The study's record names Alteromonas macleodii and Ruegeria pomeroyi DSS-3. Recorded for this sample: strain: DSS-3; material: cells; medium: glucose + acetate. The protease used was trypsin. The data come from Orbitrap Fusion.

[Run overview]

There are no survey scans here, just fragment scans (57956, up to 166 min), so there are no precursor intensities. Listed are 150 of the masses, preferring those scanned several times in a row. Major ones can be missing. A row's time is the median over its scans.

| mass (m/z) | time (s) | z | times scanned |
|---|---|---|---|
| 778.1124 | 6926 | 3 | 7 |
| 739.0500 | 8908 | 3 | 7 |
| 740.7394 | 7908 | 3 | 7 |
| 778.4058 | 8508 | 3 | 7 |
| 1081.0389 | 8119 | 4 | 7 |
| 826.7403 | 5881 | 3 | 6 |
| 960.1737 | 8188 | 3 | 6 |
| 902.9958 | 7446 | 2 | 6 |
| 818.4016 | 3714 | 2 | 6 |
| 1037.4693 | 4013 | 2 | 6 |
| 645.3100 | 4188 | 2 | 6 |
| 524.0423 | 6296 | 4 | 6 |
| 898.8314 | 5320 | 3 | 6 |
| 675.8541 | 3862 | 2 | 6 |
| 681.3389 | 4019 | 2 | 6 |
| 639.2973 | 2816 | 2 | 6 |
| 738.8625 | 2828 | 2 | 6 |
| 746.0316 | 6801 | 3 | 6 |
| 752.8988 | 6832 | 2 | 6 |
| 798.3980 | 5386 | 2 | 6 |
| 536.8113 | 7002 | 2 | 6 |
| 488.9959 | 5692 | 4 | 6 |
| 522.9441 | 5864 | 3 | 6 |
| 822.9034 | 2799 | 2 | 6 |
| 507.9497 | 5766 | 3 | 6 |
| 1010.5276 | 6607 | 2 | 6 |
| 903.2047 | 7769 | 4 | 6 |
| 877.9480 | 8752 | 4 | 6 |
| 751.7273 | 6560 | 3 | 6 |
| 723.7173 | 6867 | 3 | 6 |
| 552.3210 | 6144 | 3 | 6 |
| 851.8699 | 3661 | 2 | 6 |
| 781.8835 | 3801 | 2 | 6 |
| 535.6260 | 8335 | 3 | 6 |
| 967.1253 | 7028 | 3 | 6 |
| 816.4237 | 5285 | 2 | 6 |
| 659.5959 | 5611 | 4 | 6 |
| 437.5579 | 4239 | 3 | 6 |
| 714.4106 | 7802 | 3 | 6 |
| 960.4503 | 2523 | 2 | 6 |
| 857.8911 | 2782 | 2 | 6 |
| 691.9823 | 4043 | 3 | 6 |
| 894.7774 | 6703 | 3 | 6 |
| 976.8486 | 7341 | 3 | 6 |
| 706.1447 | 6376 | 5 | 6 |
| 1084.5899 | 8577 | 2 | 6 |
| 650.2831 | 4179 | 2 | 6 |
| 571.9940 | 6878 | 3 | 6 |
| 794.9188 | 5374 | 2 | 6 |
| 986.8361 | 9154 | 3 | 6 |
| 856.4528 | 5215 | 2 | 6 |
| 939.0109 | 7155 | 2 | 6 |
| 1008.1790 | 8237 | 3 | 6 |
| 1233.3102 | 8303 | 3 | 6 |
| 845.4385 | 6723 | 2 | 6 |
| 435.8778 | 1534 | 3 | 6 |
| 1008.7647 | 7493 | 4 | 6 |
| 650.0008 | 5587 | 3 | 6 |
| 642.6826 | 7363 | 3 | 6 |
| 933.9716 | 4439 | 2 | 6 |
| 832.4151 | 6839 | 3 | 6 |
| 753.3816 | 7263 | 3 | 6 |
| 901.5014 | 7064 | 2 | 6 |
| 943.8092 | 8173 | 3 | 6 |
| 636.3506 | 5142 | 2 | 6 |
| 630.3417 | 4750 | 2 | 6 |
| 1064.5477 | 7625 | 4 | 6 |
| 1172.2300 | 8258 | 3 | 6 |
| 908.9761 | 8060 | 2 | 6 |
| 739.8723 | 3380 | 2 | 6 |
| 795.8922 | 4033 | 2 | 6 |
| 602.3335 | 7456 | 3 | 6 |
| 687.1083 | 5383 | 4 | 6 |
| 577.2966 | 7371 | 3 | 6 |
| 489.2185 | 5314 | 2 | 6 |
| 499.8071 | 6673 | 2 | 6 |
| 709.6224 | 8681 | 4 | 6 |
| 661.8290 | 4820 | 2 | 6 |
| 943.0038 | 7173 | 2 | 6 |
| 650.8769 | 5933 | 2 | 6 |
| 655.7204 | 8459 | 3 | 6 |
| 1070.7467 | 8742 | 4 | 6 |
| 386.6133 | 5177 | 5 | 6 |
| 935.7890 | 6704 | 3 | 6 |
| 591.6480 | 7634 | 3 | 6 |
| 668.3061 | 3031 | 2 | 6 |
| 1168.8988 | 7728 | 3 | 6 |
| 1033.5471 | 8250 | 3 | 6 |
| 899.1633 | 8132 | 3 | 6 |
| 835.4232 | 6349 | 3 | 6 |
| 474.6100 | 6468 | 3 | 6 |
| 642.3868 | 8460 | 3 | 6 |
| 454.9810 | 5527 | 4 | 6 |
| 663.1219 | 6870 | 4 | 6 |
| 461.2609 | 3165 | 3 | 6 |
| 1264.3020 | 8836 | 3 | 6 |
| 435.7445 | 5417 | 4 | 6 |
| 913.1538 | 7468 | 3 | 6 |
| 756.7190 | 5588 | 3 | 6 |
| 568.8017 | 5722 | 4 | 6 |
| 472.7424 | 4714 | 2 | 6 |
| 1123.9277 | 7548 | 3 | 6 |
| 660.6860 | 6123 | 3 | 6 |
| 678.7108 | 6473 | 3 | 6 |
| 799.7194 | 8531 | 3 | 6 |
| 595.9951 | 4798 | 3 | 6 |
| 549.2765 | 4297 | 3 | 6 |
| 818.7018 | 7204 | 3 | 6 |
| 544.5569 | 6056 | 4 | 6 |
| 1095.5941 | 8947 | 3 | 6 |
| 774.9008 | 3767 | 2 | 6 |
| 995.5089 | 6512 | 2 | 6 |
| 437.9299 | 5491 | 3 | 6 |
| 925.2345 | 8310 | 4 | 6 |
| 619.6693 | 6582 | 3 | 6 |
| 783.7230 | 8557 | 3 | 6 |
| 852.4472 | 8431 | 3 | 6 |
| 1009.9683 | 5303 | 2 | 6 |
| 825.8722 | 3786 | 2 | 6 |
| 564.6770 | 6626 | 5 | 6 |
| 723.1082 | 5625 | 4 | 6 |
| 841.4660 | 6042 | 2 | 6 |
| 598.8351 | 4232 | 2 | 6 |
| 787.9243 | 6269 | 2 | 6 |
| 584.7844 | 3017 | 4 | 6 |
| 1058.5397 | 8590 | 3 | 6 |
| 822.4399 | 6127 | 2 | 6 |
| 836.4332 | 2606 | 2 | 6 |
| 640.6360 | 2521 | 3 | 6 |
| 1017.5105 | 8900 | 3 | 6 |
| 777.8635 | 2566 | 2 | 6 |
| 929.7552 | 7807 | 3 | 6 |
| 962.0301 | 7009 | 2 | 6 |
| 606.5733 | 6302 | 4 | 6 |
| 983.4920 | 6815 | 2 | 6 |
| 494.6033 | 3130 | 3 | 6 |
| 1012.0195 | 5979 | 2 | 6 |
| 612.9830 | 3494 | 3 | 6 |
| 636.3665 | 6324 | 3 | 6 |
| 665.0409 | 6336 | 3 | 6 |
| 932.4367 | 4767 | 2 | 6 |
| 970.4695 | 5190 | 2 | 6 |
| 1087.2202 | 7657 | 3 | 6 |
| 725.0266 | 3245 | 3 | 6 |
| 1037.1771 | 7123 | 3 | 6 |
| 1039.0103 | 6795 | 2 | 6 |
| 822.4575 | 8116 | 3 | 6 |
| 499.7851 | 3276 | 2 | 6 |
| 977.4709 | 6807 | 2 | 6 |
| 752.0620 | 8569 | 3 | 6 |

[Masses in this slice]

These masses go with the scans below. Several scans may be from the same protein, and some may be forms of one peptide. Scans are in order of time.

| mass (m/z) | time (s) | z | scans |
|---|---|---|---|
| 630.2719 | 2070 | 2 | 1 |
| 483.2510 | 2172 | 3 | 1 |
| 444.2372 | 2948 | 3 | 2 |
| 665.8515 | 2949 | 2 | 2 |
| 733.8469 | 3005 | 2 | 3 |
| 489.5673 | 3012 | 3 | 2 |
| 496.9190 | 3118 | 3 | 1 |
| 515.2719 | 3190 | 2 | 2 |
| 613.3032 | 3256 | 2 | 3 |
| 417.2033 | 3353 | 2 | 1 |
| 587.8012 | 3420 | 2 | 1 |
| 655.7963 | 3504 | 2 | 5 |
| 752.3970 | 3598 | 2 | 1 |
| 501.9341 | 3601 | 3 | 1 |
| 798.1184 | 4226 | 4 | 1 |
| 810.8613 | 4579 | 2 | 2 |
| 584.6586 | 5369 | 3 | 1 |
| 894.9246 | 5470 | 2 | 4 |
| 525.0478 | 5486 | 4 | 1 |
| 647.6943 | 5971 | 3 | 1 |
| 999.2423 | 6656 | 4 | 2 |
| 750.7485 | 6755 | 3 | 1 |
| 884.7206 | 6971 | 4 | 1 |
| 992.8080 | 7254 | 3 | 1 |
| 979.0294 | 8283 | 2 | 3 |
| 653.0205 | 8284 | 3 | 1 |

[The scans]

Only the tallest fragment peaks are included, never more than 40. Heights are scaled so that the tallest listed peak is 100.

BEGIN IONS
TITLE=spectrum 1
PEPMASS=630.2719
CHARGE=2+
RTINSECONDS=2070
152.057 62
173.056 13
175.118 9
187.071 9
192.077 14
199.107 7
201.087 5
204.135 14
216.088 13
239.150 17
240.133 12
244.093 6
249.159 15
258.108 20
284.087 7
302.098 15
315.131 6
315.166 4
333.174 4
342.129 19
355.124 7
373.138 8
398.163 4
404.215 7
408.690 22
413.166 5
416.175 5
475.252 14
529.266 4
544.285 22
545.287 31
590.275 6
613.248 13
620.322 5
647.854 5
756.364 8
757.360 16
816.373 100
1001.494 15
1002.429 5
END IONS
Peak annotations: {"y8": 816.373, "y8^2": 408.690, "b3": 258.108, "internal PED": 342.129, "internal DGE": 302.098, "y5": 475.252, "y2": 204.135, "internal PEDAAE": 613.248, "internal ADGE": 373.138, "y4": 404.215, "internal DGE-18": 284.087, "b4": 315.131, "internal ADG": 244.093, "y6": 590.275, "y10": 1002.429, "internal GEPE": 413.166, "y3-18": 315.166, "y3": 333.174}
Best hit: AADGEPEDAAEGK
Estimated confidence: secure, 99%
From: Membrane protein, putative (SPOA0119, Q5LLA7)

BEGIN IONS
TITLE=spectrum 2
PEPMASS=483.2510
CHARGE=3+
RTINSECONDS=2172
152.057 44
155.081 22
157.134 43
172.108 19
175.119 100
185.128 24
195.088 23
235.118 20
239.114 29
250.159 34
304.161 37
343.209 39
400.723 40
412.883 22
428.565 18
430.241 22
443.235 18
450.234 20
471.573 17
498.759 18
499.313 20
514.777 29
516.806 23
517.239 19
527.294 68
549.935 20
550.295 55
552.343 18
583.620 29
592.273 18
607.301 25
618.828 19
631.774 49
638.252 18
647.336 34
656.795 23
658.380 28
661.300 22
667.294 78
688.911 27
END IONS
Peak annotations: {"y1": 175.119, "y10^2": 550.295, "y7^2": 400.723, "y12^2": 647.336, "y4^2": 250.159, "y9^2": 514.777, "y11^3": 412.883, "b2": 155.081, "y4": 499.313, "y11^2": 618.828}
Best hit: GPGHALDATEPARR
Estimated confidence: secure, 99%
From: Beta-lactamase (SPO1641, Q5LSX3)

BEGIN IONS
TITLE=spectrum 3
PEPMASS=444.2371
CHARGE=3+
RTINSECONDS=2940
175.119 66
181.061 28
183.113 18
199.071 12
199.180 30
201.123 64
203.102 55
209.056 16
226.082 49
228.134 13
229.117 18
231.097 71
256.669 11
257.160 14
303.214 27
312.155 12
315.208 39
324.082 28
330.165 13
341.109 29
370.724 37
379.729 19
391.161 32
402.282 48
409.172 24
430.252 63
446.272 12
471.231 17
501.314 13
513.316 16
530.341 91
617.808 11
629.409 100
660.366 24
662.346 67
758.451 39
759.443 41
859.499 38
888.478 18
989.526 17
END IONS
Peak annotations: {"y5": 629.409, "y4": 530.341, "internal TE": 231.097, "y1": 175.119, "internal DL-28": 201.123, "y7^2": 430.252, "internal TE-28": 203.102, "b2-18": 226.082, "y3": 402.282, "y6": 758.451, "y5^2": 315.208, "y7": 859.499, "y6-18^2": 370.724, "b3-18": 341.109, "y2": 303.214, "y6^2": 379.729, "internal DL": 229.117, "y4-17": 513.316, "y4-17^2": 257.160, "internal VQ": 228.134, "internal DLT": 330.165, "internal DLT-18": 312.155}
Best hit: ENDLTEVQVKR
Estimated confidence: secure, 99%
From: Biotin carboxyl carrier protein of acetyl-CoA carboxylase (accB, Q5LUP2)

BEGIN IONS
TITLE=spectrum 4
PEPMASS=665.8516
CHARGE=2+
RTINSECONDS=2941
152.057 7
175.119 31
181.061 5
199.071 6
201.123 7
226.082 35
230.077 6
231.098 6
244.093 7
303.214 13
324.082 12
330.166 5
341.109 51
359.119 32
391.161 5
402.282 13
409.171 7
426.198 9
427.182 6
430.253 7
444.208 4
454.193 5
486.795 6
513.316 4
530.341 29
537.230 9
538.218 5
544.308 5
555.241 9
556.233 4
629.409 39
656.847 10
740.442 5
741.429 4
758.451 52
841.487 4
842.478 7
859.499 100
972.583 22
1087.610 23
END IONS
The same neutral mass as scan 3, at another charge and at about the same time. Recurring here: scan 3's y1, y2, y3, y4, y5, y6, y7 and y7^2.
Peak annotations: {"y7": 859.499, "y6": 758.451, "b3-18": 341.109, "y5": 629.409, "b2-18": 226.082, "b3": 359.119, "y1": 175.119, "y4": 530.341, "y9": 1087.610, "y8": 972.583, "y2": 303.214, "y3": 402.282, "precursor-18^2": 656.847, "b5-18": 555.241, "b2": 244.093, "y7^2": 430.253, "y7-17": 842.478, "internal TE": 231.098, "internal ND": 230.077, "y8^2": 486.795, "b4-18": 454.193, "y9^2": 544.308, "internal DLT": 330.166, "y6-18": 740.442, "internal NDLT": 444.208, "y7-18": 841.487, "y4-17": 513.316, "y6-17": 741.429}
Best hit: ENDLTEVQVKR
Estimated confidence: secure, 99%
From: Biotin carboxyl carrier protein of acetyl-CoA carboxylase (accB, Q5LUP2)

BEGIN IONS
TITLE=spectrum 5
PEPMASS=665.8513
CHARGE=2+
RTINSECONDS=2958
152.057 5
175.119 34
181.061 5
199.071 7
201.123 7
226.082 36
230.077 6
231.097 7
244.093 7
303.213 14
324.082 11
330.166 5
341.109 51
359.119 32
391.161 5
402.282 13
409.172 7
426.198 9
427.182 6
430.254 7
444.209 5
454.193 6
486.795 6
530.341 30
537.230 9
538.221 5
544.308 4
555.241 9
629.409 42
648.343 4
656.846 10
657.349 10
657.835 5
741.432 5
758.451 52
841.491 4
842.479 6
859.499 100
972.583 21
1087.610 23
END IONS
Same precursor as scan 4 and at about the same time. Recurring here: that scan's y5, y6, y7, y7^2, y8, y8^2, y9 and y9^2.
Peak annotations: {"y7": 859.499, "y6": 758.451, "b3-18": 341.109, "y5": 629.409, "b2-18": 226.082, "y1": 175.119, "b3": 359.119, "y4": 530.341, "y9": 1087.610, "y8": 972.583, "y2": 303.213, "y3": 402.282, "precursor-18^2 M+1": 657.349, "precursor-18^2": 656.846, "b5-18": 555.241, "internal TE": 231.097, "b2": 244.093, "y7^2": 430.254, "internal ND": 230.077, "y7-17": 842.479, "y8^2": 486.795, "b4-18": 454.193, "internal DLT": 330.166, "y6-17": 741.432, "internal NDLT": 444.209, "y7-18": 841.491, "y9^2": 544.308}
Best hit: ENDLTEVQVKR
Estimated confidence: secure, 99%
From: Biotin carboxyl carrier protein of acetyl-CoA carboxylase (accB, Q5LUP2)

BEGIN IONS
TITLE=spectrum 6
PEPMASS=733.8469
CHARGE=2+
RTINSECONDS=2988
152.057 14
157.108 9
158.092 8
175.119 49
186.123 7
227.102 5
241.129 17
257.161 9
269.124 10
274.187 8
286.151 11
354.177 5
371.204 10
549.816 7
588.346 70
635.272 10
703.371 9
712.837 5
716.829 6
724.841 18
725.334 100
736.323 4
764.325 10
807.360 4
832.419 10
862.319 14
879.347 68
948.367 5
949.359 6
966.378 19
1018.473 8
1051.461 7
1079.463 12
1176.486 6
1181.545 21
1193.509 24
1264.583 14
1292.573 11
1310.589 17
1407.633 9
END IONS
Peak annotations: {"precursor-17^2": 725.334, "y5": 588.346, "b7": 879.347, "y1": 175.119, "b10": 1193.509, "y10": 1181.545, "b8": 966.378, "precursor-18^2": 724.841, "y11": 1310.589, "b7-17": 862.319, "a11": 1264.583, "b9": 1079.463, "b11": 1292.573, "b2": 286.151, "y7": 832.419, "b6": 764.325, "y3-17": 371.204, "b5": 635.272, "b2-17": 269.124, "y2-17": 257.161, "y1-18": 157.108, "y6": 703.371, "y9": 1018.473, "y1-17": 158.092, "y2": 274.187, "a9": 1051.461, "b8-17": 949.359, "b10-17": 1176.486, "b8-18": 948.367, "a6": 736.323}
Best hit: REYGEEDSLNVR
Estimated confidence: secure, 99%
From: Biotin carboxyl carrier protein of acetyl-CoA carboxylase (accB, Q5LUP2)

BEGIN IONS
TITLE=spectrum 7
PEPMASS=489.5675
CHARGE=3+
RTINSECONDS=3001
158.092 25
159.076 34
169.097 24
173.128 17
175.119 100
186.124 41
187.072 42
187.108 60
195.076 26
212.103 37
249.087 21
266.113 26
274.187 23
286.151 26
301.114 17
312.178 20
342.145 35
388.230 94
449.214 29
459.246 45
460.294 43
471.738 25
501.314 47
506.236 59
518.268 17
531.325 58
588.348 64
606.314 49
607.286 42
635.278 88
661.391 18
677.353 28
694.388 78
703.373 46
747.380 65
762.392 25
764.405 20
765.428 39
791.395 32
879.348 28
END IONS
Same neutral mass as scan 6, in a different charge state and at about the same time. Shared peaks include scan 6's b2, b5, b7, y1, y2, y5 and y6.
Peak annotations: {"y1": 175.119, "y3": 388.230, "b5": 635.278, "y5": 588.348, "b4": 506.236, "y4": 501.314, "y6": 703.373, "a5": 607.286, "b3": 449.214, "b7": 879.348, "b2": 286.151, "y1-17": 158.092, "y2": 274.187}
Best hit: REYGEEDSLNVR
Estimated confidence: secure, 99%
From: Biotin carboxyl carrier protein of acetyl-CoA carboxylase (accB, Q5LUP2)

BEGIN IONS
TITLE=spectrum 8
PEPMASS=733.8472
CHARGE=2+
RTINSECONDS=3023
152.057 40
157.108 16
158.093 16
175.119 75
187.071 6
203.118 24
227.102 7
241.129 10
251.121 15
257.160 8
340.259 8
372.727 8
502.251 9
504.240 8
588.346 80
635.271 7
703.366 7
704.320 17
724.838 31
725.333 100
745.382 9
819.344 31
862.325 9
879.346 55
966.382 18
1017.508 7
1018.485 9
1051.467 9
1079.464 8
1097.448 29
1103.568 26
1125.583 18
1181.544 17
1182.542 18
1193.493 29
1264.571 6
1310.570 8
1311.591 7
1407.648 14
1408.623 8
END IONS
Same precursor as scan 6. Shared peaks include that scan's b9, b10, y1, y5, y6, y9, y10 and y11.
Peak annotations: {"precursor-17^2": 725.333, "y5": 588.346, "y1": 175.119, "b7": 879.346, "precursor-18^2": 724.838, "b10": 1193.493, "y10 M+1": 1182.542, "b8": 966.382, "y10": 1181.544, "y1-18": 157.108, "y1-17": 158.093, "y9": 1018.485, "a9": 1051.467, "b7-17": 862.325, "y2-17": 257.160, "y11": 1310.570, "b9": 1079.464, "b5": 635.271, "y6": 703.366, "internal GE": 187.071}
Best hit: REYGEEDSLNVR
Estimated confidence: secure, 99%
From: Biotin carboxyl carrier protein of acetyl-CoA carboxylase (accB, Q5LUP2)

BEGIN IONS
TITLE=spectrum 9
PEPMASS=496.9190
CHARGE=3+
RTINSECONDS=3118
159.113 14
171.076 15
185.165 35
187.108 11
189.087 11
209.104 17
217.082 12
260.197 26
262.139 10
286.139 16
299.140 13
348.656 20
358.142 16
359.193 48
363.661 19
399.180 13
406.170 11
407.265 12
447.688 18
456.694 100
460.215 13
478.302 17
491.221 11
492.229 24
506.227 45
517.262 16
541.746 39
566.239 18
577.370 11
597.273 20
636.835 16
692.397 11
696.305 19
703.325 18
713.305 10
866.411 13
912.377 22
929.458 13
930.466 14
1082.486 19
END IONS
Peak annotations: {"b8^2": 456.694, "b9^2": 506.227, "b10^2": 541.746, "y2": 260.197, "b8": 912.377, "b5": 597.273, "b10": 1082.486, "b6^2": 363.661, "b8-18^2": 447.688, "y4": 478.302, "internal ADV": 286.139, "y11^2": 636.835, "b7^2": 399.180, "b4": 460.215, "b5^2": 299.140, "b2": 217.082, "y3": 407.265, "y6": 692.397, "a2": 189.087, "y5": 577.370}
Best hit: TDSRHEADVAFIK
Estimated confidence: secure, 99%
From: Biotin carboxyl carrier protein of acetyl-CoA carboxylase (accB, Q5LUP2)
Likely also present: AHPMEFAGESAPDK/3 at m/z 496.23, with b2 209.104, y2 262.139, y3 359.193, y5 517.262, b5 566.239, y7 703.325, b6 713.305

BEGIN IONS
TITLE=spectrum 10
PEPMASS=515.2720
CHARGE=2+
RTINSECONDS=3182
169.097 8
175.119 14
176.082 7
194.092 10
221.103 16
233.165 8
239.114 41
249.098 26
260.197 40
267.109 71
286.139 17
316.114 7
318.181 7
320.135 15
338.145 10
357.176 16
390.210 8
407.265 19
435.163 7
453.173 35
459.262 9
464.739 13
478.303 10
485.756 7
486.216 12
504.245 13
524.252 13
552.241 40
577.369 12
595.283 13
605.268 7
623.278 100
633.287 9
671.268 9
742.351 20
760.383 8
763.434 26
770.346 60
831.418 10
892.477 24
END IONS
Against scan 9, the neutral mass is about 459.21 Da lighter. Shared peaks include scan 9's y2, y3, y4 and y5. Shifted by that mass: scan 9's b8 to 453.173 (b4 here), b10 to 623.278 (b6 here).
Peak annotations: {"b6": 623.278, "b2": 267.109, "b7": 770.346, "a2": 239.114, "b5": 552.241, "y2": 260.197, "b4": 453.173, "b2-18": 249.098, "y7": 763.434, "y8": 892.477, "a7": 742.351, "y3": 407.265, "internal ADV": 286.139, "internal ADVA": 357.176, "b3-18": 320.135, "a6": 595.283, "y5": 577.369, "y4": 478.303, "b3": 338.145, "b6-18": 605.268, "internal VAF": 318.181, "b4-18": 435.163, "internal EAD": 316.114}
Best hit: HEADVAFIK
Estimated confidence: secure, 99%
From: Biotin carboxyl carrier protein of acetyl-CoA carboxylase (accB, Q5LUP2)

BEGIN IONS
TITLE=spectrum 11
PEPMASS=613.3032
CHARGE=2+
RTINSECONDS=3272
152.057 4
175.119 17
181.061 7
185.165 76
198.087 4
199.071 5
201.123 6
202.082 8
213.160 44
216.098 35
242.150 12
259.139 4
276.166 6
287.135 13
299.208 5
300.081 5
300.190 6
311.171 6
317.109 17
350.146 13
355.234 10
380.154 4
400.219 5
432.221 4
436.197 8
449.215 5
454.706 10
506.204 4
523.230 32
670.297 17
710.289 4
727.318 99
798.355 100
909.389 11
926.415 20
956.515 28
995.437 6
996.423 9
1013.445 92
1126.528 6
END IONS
Peak annotations: {"y7": 798.355, "y6": 727.318, "y9": 1013.445, "a2": 185.165, "b2": 213.160, "internal SQ": 216.098, "y4": 523.230, "y8": 926.415, "y1": 175.119, "y5": 670.297, "internal SQA": 287.135, "y8-17": 909.389, "y8-18^2": 454.706, "y9-17": 996.423, "y3": 436.197, "internal LS": 201.123, "y10": 1126.528, "y2": 276.166, "b3": 300.190, "y9-18": 995.437, "internal LSQA": 400.219, "y6-17": 710.289, "y2-17": 259.139, "y4-17": 506.204, "internal SQ-18": 198.087}
Best hit: VLSQAGFSC[Carbamidomethyl]TR
Estimated confidence: secure, 99%
From: Succinyl-diaminopimelate desuccinylase (dapE, Q5LN80)

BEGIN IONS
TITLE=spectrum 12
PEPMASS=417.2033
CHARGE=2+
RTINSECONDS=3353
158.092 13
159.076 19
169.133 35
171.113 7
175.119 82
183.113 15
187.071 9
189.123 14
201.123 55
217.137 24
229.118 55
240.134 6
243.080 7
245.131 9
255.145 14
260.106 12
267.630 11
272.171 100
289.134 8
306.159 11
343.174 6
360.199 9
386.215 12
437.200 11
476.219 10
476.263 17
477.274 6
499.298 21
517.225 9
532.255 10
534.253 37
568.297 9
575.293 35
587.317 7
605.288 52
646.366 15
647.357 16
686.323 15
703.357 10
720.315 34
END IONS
Peak annotations: {"y1": 175.119, "b2": 229.118, "a2": 201.123, "y5": 605.288, "y4": 534.253, "y6": 720.315, "internal DA-28": 159.076, "y1-17": 158.092, "y2": 306.159, "y4^2": 267.630, "y3": 437.200, "internal DA": 187.071, "y4-17": 517.225, "y2-17": 289.134}
Best hit: IDAPMMR
Estimated confidence: secure, 99%
From: Arylsulfatase (SPO3610, Q5LMF3)

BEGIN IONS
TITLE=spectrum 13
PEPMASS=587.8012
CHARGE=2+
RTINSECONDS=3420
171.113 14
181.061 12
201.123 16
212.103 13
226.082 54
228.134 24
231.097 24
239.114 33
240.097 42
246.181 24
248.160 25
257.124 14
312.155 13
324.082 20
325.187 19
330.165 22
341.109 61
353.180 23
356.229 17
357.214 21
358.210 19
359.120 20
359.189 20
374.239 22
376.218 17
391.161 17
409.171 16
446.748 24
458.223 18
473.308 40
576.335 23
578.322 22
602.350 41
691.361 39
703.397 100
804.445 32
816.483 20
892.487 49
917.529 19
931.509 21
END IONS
Compared with scan 5, this peptide measures about 156.10 Da lighter. Shared peaks include that scan's b3. Shifted by that mass: scan 5's y3 to 246.181 (y2 here), y4 to 374.239 (y3 here), y5 to 473.308 (y4 here), y6 to 602.350 (y5 here), y7 to 703.397 (y6 here).
Peak annotations: {"y6": 703.397, "b3-18": 341.109, "b2-18": 226.082, "y5": 602.350, "y4": 473.308, "y2": 246.181, "y3": 374.239, "internal DLT": 330.165, "y3-17": 357.214, "y8": 931.509, "y7": 816.483, "b3": 359.120, "internal TEVQ": 458.223, "y3-18": 356.229, "internal DLT-18": 312.155}
Best hit: ENDLTEVQVK
Estimated confidence: secure, 99%
From: Biotin carboxyl carrier protein of acetyl-CoA carboxylase (accB, Q5LUP2)
Likely also present: QQILDTVQTK/2 at m/z 587.33, with y2 248.160, b2 257.124, y3 376.218, y5 576.335, y6 691.361, y7 804.445, y8 917.529

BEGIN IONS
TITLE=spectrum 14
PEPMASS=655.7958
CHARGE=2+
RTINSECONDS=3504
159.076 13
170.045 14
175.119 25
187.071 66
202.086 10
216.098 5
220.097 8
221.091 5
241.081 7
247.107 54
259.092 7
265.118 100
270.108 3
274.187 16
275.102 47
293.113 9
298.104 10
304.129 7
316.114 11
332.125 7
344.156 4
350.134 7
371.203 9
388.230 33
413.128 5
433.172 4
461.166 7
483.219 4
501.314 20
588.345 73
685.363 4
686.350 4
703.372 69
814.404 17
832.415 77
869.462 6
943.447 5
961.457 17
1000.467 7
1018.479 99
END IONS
Compared with scan 6, the neutral mass is about 156.10 Da lighter. Recurring here: that scan's y1, y2, y5, y6, y7 and y9.
Peak annotations: {"a2": 265.118, "y9": 1018.479, "y7": 832.415, "y5": 588.345, "y6": 703.372, "internal GE": 187.071, "b2-18": 275.102, "y3": 388.230, "y1": 175.119, "y4": 501.314, "y7-18": 814.404, "y8": 961.457, "y2": 274.187, "internal GE-28": 159.076, "internal GEE": 316.114, "internal GEE-18": 298.104, "b2": 293.113, "y3-17": 371.203, "y9-18": 1000.467, "internal EE-18": 241.081, "b3": 350.134, "b4-18": 461.166, "b3-18": 332.125, "internal EE": 259.092, "y8-18": 943.447, "internal YG": 221.091, "y6-18": 685.363, "y6-17": 686.350}
Best hit: EYGEEDSLNVR
Estimated confidence: secure, 99%
From: Biotin carboxyl carrier protein of acetyl-CoA carboxylase (accB, Q5LUP2)

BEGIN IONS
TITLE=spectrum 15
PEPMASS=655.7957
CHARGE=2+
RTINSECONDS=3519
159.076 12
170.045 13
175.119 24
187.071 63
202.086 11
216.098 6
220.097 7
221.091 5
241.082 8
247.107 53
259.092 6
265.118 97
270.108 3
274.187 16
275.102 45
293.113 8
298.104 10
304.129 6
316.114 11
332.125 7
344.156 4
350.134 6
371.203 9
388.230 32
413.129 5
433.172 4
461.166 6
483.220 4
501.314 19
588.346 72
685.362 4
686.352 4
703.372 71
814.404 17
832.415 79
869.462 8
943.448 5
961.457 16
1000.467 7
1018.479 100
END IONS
The same precursor as scan 14 and at about the same time. Recurring here: that scan's y2, y3, y4, y5, y6, y7, y8 and y9.
Peak annotations: {"y9": 1018.479, "a2": 265.118, "y7": 832.415, "y5": 588.346, "y6": 703.372, "internal GE": 187.071, "b2-18": 275.102, "y3": 388.230, "y1": 175.119, "y4": 501.314, "y7-18": 814.404, "y2": 274.187, "y8": 961.457, "internal GE-28": 159.076, "internal GEE": 316.114, "internal GEE-18": 298.104, "y3-17": 371.203, "b2": 293.113, "internal EE-18": 241.082, "y9-18": 1000.467, "b3-18": 332.125, "b3": 350.134, "internal EE": 259.092, "b4-18": 461.166, "internal YG": 221.091, "y8-18": 943.448, "y6-18": 685.362, "y6-17": 686.352}
Best hit: EYGEEDSLNVR
Estimated confidence: secure, 99%
From: Biotin carboxyl carrier protein of acetyl-CoA carboxylase (accB, Q5LUP2)

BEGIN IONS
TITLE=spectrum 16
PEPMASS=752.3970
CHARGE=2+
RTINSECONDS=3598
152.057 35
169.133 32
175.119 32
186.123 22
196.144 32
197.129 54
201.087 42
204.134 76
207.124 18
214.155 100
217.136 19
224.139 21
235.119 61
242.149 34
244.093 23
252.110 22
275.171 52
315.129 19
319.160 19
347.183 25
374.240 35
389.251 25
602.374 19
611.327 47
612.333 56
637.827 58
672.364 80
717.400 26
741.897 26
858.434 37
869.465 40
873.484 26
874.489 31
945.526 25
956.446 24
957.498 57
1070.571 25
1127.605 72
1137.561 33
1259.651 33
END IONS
Peak annotations: {"y6": 672.364, "y11": 1127.605, "y9": 957.498, "y8": 858.434, "y1": 175.119, "b8": 717.400, "y3": 389.251, "y10": 1070.571}
Best hit: AAPHGIVADAPDTIR
Estimated confidence: secure, 99%
From: Hpr serine kinase/phosphatase domain protein (SPO0712, Q5LVI9)

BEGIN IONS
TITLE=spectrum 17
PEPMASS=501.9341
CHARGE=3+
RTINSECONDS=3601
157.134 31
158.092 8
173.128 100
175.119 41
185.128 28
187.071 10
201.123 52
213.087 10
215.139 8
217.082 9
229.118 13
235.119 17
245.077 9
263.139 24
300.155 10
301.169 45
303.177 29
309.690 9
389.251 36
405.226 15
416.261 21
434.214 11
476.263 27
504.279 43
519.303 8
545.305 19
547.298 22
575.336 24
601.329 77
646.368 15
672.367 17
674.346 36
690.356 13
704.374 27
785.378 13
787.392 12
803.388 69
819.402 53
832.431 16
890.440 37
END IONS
Same neutral mass as scan 16, in a different charge state and at about the same time. The peaks in common include scan 16's y1, y3 and y6.
Peak annotations: {"y5": 601.329, "y5^2": 301.169, "y4": 504.279, "y1": 175.119, "y3": 389.251, "b6": 547.298, "y6": 672.367, "b9": 832.431, "internal PHGI": 405.226, "b7": 646.368, "y7": 787.392, "b5": 434.214, "a6": 519.303, "y1-17": 158.092}
Best hit: AAPHGIVADAPDTIR
Estimated confidence: secure, 99%
From: Hpr serine kinase/phosphatase domain protein (SPO0712, Q5LVI9)

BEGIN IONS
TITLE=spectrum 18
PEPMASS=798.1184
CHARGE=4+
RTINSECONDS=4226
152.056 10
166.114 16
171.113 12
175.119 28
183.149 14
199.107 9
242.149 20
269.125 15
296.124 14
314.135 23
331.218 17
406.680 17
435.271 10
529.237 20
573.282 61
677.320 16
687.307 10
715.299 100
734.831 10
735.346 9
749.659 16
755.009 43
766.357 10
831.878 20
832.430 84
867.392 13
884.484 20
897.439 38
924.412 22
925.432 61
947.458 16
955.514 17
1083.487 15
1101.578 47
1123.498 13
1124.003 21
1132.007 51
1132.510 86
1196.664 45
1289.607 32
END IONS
Peak annotations: none
Best hit: none found

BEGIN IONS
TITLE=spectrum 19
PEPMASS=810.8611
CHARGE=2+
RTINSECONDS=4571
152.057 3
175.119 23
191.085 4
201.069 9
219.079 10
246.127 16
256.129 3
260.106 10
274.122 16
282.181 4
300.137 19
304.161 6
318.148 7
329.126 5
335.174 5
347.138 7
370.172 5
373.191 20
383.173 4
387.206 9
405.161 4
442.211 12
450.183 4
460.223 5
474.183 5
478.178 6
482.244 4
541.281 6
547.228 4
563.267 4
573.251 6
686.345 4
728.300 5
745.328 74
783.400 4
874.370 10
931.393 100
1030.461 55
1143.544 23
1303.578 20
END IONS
Peak annotations: {"y8": 931.393, "y6": 745.328, "y9": 1030.461, "y1": 175.119, "y10": 1143.544, "y11": 1303.578, "internal VC[Carbamidomethyl]L": 373.191, "b3-18": 300.137, "internal C[Carbamidomethyl]L-28": 246.127, "internal C[Carbamidomethyl]L": 274.122, "internal VC[Carbamidomethyl]": 260.106, "y7": 874.370, "b2": 219.079, "b2-18": 201.069, "internal SVC[Carbamidomethyl]": 347.138, "b3": 318.148, "b4": 478.178, "b5-18": 573.251, "y6-17": 728.300, "y3-17": 370.172, "internal SVC[Carbamidomethyl]-18": 329.126, "internal SVC[Carbamidomethyl]L": 460.223, "a2": 191.085, "a4": 450.183, "y4": 547.228, "y10-18^2": 563.267}
Best hit: MSVC[Carbamidomethyl]LVGEPTC[Carbamidomethyl]PDR
Estimated confidence: secure, 99%
From: Succinyl-diaminopimelate desuccinylase (dapE, Q5LN80)

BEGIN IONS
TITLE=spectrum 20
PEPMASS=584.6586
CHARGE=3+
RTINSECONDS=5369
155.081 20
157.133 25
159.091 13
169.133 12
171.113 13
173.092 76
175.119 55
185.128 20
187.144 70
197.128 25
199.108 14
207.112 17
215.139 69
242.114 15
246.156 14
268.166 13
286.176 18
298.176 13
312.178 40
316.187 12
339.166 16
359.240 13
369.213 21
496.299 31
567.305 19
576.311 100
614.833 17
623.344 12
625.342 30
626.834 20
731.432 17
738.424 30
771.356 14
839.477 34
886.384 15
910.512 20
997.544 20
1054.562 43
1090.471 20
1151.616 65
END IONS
Peak annotations: {"y11^2": 576.311, "b2": 173.092, "internal LT-28": 187.144, "internal LT": 215.139, "y11": 1151.616, "y1": 175.119, "y10": 1054.562, "y7": 839.477, "y4": 496.299, "y5": 625.342, "y6": 738.424, "internal AL-28": 157.133, "internal LT-18": 197.128, "b4-18": 369.213, "y12^2": 626.834, "internal AL": 185.128, "y9": 997.544, "y8": 910.512, "b2-18": 155.081, "y11-18^2": 567.305, "b3": 286.176, "internal PGS": 242.114, "internal TP": 199.108, "y2": 246.156, "internal TP-28": 171.113, "b3-18": 268.166, "internal TLT-18": 298.176, "y3": 359.240, "internal TLT": 316.187}
Best hit: TALTLTPGSATLEHLAR
Estimated confidence: secure, 99%
From: Histidine ammonia-lyase (hutH, Q5LRD8)

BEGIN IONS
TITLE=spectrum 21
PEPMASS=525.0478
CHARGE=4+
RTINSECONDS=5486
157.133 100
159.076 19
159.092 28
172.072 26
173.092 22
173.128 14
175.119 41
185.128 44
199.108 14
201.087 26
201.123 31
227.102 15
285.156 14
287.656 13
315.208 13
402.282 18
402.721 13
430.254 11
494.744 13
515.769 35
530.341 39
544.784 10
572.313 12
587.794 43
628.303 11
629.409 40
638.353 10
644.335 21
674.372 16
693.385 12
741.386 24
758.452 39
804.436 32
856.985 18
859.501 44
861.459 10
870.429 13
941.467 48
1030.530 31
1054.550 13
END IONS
Compared with scan 3, this peptide measures about 766.47 Da heavier. Recurring here: scan 3's y1, y3, y4, y5, y5^2, y6, y7 and y7^2.
Peak annotations: {"a2": 157.133, "y7": 859.501, "b2": 185.128, "y1": 175.119, "y5": 629.409, "y6": 758.452, "y4": 530.341, "internal AE": 201.087, "internal AE-28": 173.092, "y14^2": 856.985, "y3": 402.282, "y5^2": 315.208, "y7^2": 430.254, "y16^3": 638.353}
Best hit: ALAELLRENDLTEVQVKR
Estimated confidence: probable, 90%
From: Biotin carboxyl carrier protein of acetyl-CoA carboxylase (accB, Q5LUP2)

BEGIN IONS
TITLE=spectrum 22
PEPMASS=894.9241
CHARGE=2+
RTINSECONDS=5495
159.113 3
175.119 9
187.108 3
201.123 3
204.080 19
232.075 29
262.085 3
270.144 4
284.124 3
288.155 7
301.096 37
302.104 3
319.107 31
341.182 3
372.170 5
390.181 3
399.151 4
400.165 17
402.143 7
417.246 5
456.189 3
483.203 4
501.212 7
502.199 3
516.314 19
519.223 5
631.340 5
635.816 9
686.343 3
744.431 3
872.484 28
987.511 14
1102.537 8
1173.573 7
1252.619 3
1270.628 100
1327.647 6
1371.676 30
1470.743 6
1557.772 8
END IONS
Peak annotations: {"y12": 1270.628, "b3-18": 301.096, "b3": 319.107, "y13": 1371.676, "b2": 232.075, "y8": 872.484, "a2": 204.080, "y4": 516.314, "b4-18": 400.165, "y9": 987.511, "y1": 175.119, "y12^2": 635.816, "y15": 1557.772, "y10": 1102.537, "b5-18": 501.212, "internal SVT": 288.155, "y11": 1173.573, "y14": 1470.743, "b5": 519.223, "y3": 417.246, "y5": 631.340, "internal TPA": 270.144, "internal PADD": 399.151, "y6": 744.431, "internal VT": 201.123, "internal SV": 187.108, "y13^2": 686.343, "internal PAD": 284.124, "y12-18": 1252.619, "internal SV-28": 159.113}
Best hit: C[Carbamidomethyl]ASVTPADDGALDVLER
Estimated confidence: secure, 99%
From: Succinyl-diaminopimelate desuccinylase (dapE, Q5LN80)

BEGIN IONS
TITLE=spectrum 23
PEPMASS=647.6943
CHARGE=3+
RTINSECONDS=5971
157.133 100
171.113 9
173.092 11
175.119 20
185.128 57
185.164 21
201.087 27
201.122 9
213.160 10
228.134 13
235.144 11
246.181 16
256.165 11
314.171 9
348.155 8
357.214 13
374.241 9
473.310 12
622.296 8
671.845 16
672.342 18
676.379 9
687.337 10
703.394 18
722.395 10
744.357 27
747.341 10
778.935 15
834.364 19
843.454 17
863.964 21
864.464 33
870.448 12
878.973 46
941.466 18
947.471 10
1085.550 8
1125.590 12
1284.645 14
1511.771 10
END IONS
Against scan 21, this peptide measures about 156.10 Da lighter. Recurring here: scan 21's b2. Moved by the same mass, divided by the ion's charge: scan 21's y3 to 246.181 (y2 here), y4 to 374.241 (y3 here), y5 to 473.310 (y4 here), y7 to 703.394 (y6 here), y14^2 to 778.935 (y13^2 here).
Peak annotations: {"a2": 157.133, "b2": 185.128, "y15^2": 878.973, "internal AE": 201.087, "y6": 703.394, "y14^2": 843.454, "y2": 246.181, "y13^2": 778.935, "internal VQ": 228.134, "y3-17": 357.214, "y4": 473.310, "b10": 1125.590, "internal AE-28": 173.092, "b3": 256.165, "y12^2": 722.395, "y3": 374.241, "internal LAE": 314.171}
Best hit: ALAELLRENDLTEVQVK
Estimated confidence: secure, 99%
From: Biotin carboxyl carrier protein of acetyl-CoA carboxylase (accB, Q5LUP2)

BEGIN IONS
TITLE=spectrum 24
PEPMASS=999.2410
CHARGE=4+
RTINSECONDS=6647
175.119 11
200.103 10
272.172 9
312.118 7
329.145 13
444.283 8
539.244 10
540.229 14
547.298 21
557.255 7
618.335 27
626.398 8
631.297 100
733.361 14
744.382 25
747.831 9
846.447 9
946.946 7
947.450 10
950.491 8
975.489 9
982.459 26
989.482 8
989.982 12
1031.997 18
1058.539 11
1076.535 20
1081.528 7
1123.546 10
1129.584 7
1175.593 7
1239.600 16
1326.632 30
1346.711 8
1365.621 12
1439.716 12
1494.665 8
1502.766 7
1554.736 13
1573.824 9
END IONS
Peak annotations: {"y5": 631.297, "b19^2": 982.459, "y6": 744.382, "b20^2": 1031.997, "y1": 175.119, "y9": 1058.539, "b11-18^2": 539.244, "internal AQ": 200.103, "b22-17^2": 1123.546, "b18^2 M+1": 947.450, "b14^2": 747.831, "b14": 1494.665, "b21^2": 1081.528, "y10": 1129.584, "b18^2": 946.946}
Best hit: LASHGLDQGTDHFDPSTLAVVTIDTGNTATNVIPAQC[Carbamidomethyl]R with an M+1 precursor
Estimated confidence: probable, 85%
Also possible: other (outside chance, 15%)
From: Succinyl-diaminopimelate desuccinylase (dapE, Q5LN80)

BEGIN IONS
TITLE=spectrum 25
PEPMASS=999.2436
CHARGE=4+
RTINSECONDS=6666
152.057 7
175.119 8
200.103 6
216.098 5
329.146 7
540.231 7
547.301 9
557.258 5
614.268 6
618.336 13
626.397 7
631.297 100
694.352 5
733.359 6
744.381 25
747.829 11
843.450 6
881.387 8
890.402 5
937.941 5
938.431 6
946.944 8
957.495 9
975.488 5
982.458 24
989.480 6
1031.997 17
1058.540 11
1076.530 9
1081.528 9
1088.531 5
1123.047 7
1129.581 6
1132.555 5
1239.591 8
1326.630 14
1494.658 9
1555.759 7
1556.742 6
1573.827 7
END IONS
Peak annotations: {"y5": 631.297, "y6": 744.381, "b19^2": 982.458, "b20^2": 1031.997, "y9": 1058.540, "b14^2": 747.829, "b21^2": 1081.528, "b14": 1494.658, "y8": 957.495, "b17-18^2": 881.387, "y1": 175.119, "b18^2": 946.944, "b22-18^2": 1123.047, "internal AQ": 200.103, "y10": 1129.581, "y7": 843.450, "b18-17^2": 938.431, "y5-17": 614.268, "b18-18^2": 937.941, "internal NT": 216.098, "b17^2": 890.402, "b7": 694.352}
Best hit: LASHGLDQGTDHFDPSTLAVVTIDTGNTATNVIPAQC[Carbamidomethyl]R with an M+1 precursor
Estimated confidence: probable, 85%
Also possible: other (outside chance, 15%)
From: Succinyl-diaminopimelate desuccinylase (dapE, Q5LN80)

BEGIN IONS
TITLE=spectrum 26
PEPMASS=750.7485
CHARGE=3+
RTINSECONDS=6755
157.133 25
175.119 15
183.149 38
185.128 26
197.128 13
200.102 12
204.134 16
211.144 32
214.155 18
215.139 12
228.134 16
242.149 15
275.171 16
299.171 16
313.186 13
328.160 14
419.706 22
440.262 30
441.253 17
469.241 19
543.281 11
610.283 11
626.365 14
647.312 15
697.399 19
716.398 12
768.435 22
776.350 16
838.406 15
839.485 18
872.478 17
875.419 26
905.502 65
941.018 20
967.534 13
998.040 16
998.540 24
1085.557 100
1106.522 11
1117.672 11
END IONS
Peak annotations: none
Best hit: none found
Some peaks fit a peptide that may have been co-isolated: QALDAGAQTVLVPIVESADQAR/3 at m/z 751.40, with y1 175.119, b2 200.102, b3 313.186, y6 647.312, y7 776.350, y8 875.419, y10 1085.557

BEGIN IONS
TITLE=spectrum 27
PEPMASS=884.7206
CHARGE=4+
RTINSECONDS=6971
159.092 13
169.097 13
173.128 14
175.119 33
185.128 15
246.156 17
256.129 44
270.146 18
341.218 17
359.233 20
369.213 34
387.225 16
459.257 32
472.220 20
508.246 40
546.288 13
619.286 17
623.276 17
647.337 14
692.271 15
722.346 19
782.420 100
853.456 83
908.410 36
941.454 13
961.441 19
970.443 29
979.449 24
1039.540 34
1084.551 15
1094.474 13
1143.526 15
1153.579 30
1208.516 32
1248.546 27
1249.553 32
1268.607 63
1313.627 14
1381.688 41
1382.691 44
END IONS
Peak annotations: none
Best hit: no reliable match
Some peaks fit a peptide that may have been co-isolated: VSSIIDNWAPYYIAR/2 at m/z 884.46, with y1 175.119, y2 246.156, b4 387.225, y6 782.420, y7 853.456, y8 1039.540, y9 1153.579, y10 1268.607, y11 1381.688

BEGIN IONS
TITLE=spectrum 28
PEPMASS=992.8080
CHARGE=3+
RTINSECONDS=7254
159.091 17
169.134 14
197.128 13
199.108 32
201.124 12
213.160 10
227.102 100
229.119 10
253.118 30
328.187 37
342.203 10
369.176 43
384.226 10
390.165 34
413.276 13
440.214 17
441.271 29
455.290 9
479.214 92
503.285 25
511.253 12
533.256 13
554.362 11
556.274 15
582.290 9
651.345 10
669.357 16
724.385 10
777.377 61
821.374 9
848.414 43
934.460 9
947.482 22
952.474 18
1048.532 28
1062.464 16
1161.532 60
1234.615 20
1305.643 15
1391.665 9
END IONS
Peak annotations: {"y7": 777.377, "b11": 1161.532, "internal PVGD": 369.176, "y8": 848.414, "y10": 1048.532, "y9": 947.482, "y11": 1234.615, "internal PVGDA": 440.214, "immonium W": 159.091, "b10": 1062.464, "y12": 1305.643, "y5": 533.256, "internal PVGDAA": 511.253}
Best hit: SFGFNGHTDVVPVGDAAAWTVAPFGAEEK
Estimated confidence: probable, 90%
From: Succinyl-diaminopimelate desuccinylase (dapE, Q5LN80)

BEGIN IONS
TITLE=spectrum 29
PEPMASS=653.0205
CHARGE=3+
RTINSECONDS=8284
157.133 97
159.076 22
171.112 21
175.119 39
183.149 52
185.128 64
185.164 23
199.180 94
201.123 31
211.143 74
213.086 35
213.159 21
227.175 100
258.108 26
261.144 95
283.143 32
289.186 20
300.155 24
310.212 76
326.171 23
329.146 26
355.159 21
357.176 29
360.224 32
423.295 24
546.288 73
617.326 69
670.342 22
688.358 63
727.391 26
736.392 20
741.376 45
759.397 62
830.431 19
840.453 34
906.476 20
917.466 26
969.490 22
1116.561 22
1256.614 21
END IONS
Peak annotations: {"b2": 227.175, "y2": 261.144, "a2": 199.180, "internal PLV": 310.212, "b8": 741.376, "b9": 840.453, "internal VGDG": 329.146, "internal AVE": 300.155, "internal PLVI": 423.295, "b7": 670.342, "b10": 969.490, "b11": 1116.561, "b13-18": 1256.614}
Best hit: ILVGDGDAVEFGTPLVIIE
Estimated confidence: probable, 90%
From: Biotin carboxyl carrier protein of acetyl-CoA carboxylase (accB, Q5LUP2)
Likely also present: ALGDVTVLAAGASAAAAGEAAAK/3 at m/z 652.68, with b2 185.128, y3 289.186, b4 357.176, y4 360.224, y6 546.288, y7 617.326, y9 759.397, y11 917.466

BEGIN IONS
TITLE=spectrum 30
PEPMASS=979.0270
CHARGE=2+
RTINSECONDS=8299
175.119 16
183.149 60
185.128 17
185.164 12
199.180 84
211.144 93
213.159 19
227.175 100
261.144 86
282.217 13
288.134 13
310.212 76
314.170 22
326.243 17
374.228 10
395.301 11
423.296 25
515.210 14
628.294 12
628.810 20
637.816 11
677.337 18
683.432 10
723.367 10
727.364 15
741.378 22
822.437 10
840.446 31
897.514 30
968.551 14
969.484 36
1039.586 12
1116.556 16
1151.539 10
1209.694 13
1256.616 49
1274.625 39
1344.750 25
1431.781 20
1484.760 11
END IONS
The same neutral mass as scan 29, in a different charge state and at about the same time. The peaks in common include that scan's b2, b8, b9, b10, b11 and y2.
Peak annotations: {"b2": 227.175, "internal PL": 211.144, "y2": 261.144, "a2": 199.180, "internal PLV": 310.212, "internal PL-28": 183.149, "b13-18": 1256.616, "b13": 1274.625, "b10": 969.484, "b9": 840.446, "internal PLVI": 423.296, "b8": 741.378, "internal LV": 213.159, "b3": 326.243, "b11": 1116.556, "internal LV-28": 185.164, "b15": 1484.760, "b9-18": 822.437, "y6": 683.432, "b8-18": 723.367, "y3": 374.228}
Best hit: ILVGDGDAVEFGTPLVIIE
Estimated confidence: secure, 99%
From: Biotin carboxyl carrier protein of acetyl-CoA carboxylase (accB, Q5LUP2)

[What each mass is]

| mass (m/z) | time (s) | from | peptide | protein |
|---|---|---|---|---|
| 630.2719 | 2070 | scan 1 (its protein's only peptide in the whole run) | AADGEPEDAAEGK | Membrane protein, putative (Q5LLA7) (rests on one peptide) |
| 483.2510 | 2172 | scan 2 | GPGHALDATEPARR | Beta-lactamase (Q5LSX3) |
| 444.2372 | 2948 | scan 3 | ENDLTEVQVKR | accB |
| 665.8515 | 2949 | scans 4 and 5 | ENDLTEVQVKR | accB |
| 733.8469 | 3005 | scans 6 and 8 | REYGEEDSLNVR | accB |
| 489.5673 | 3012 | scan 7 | REYGEEDSLNVR | accB |
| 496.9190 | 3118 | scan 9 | TDSRHEADVAFIK | accB |
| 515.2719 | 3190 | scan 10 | HEADVAFIK | accB |
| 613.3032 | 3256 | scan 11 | VLSQAGFSC[Carbamidomethyl]TR | dapE |
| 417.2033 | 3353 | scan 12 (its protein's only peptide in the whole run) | IDAPMMR | Arylsulfatase (Q5LMF3) (rests on one peptide) |
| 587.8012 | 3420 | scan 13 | ENDLTEVQVK | accB |
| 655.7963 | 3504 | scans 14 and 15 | EYGEEDSLNVR | accB |
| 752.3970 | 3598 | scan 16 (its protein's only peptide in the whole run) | AAPHGIVADAPDTIR | Hpr serine kinase/phosphatase domain protein (Q5LVI9) (rests on one peptide) |
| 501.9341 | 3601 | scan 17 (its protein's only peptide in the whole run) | AAPHGIVADAPDTIR | Hpr serine kinase/phosphatase domain protein (Q5LVI9) (rests on one peptide) |
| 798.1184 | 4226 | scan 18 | not assigned | - |
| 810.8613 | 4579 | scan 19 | MSVC[Carbamidomethyl]LVGEPTC[Carbamidomethyl]PDR | dapE |
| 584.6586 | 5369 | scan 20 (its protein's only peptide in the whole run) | TALTLTPGSATLEHLAR | hutH (rests on one peptide) |
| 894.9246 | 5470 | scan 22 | C[Carbamidomethyl]ASVTPADDGALDVLER | dapE |
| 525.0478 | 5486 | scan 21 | ALAELLRENDLTEVQVKR | accB |
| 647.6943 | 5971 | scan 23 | ALAELLRENDLTEVQVK | accB |
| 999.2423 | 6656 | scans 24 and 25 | LASHGLDQGTDHFDPSTLAVVTIDTGNTATNVIPAQC[Carbamidomethyl]R with an M+1 precursor | dapE |
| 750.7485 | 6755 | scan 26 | not assigned | - |
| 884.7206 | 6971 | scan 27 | not assigned | - |
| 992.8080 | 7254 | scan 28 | SFGFNGHTDVVPVGDAAAWTVAPFGAEEK | dapE |
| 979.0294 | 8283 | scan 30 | ILVGDGDAVEFGTPLVIIE | accB |
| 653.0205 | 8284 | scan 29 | ILVGDGDAVEFGTPLVIIE | accB |

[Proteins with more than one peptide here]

- Scans 3, 4, 5, 6, 7, 8, 9, 10, 13, 14, 15, 21, 23, 29 and 30: 9 peptides of Biotin carboxyl carrier protein of acetyl-CoA carboxylase (accB, Q5LUP2). These scans cover residues 2-43 and 146-164 of its 164 residues.
- Scans 11, 19, 22, 24, 25 and 28: 5 peptides of Succinyl-diaminopimelate desuccinylase (dapE, Q5LN80). These scans cover residues 15-42, 63-91, 157-170 and 216-253 of its 380 residues.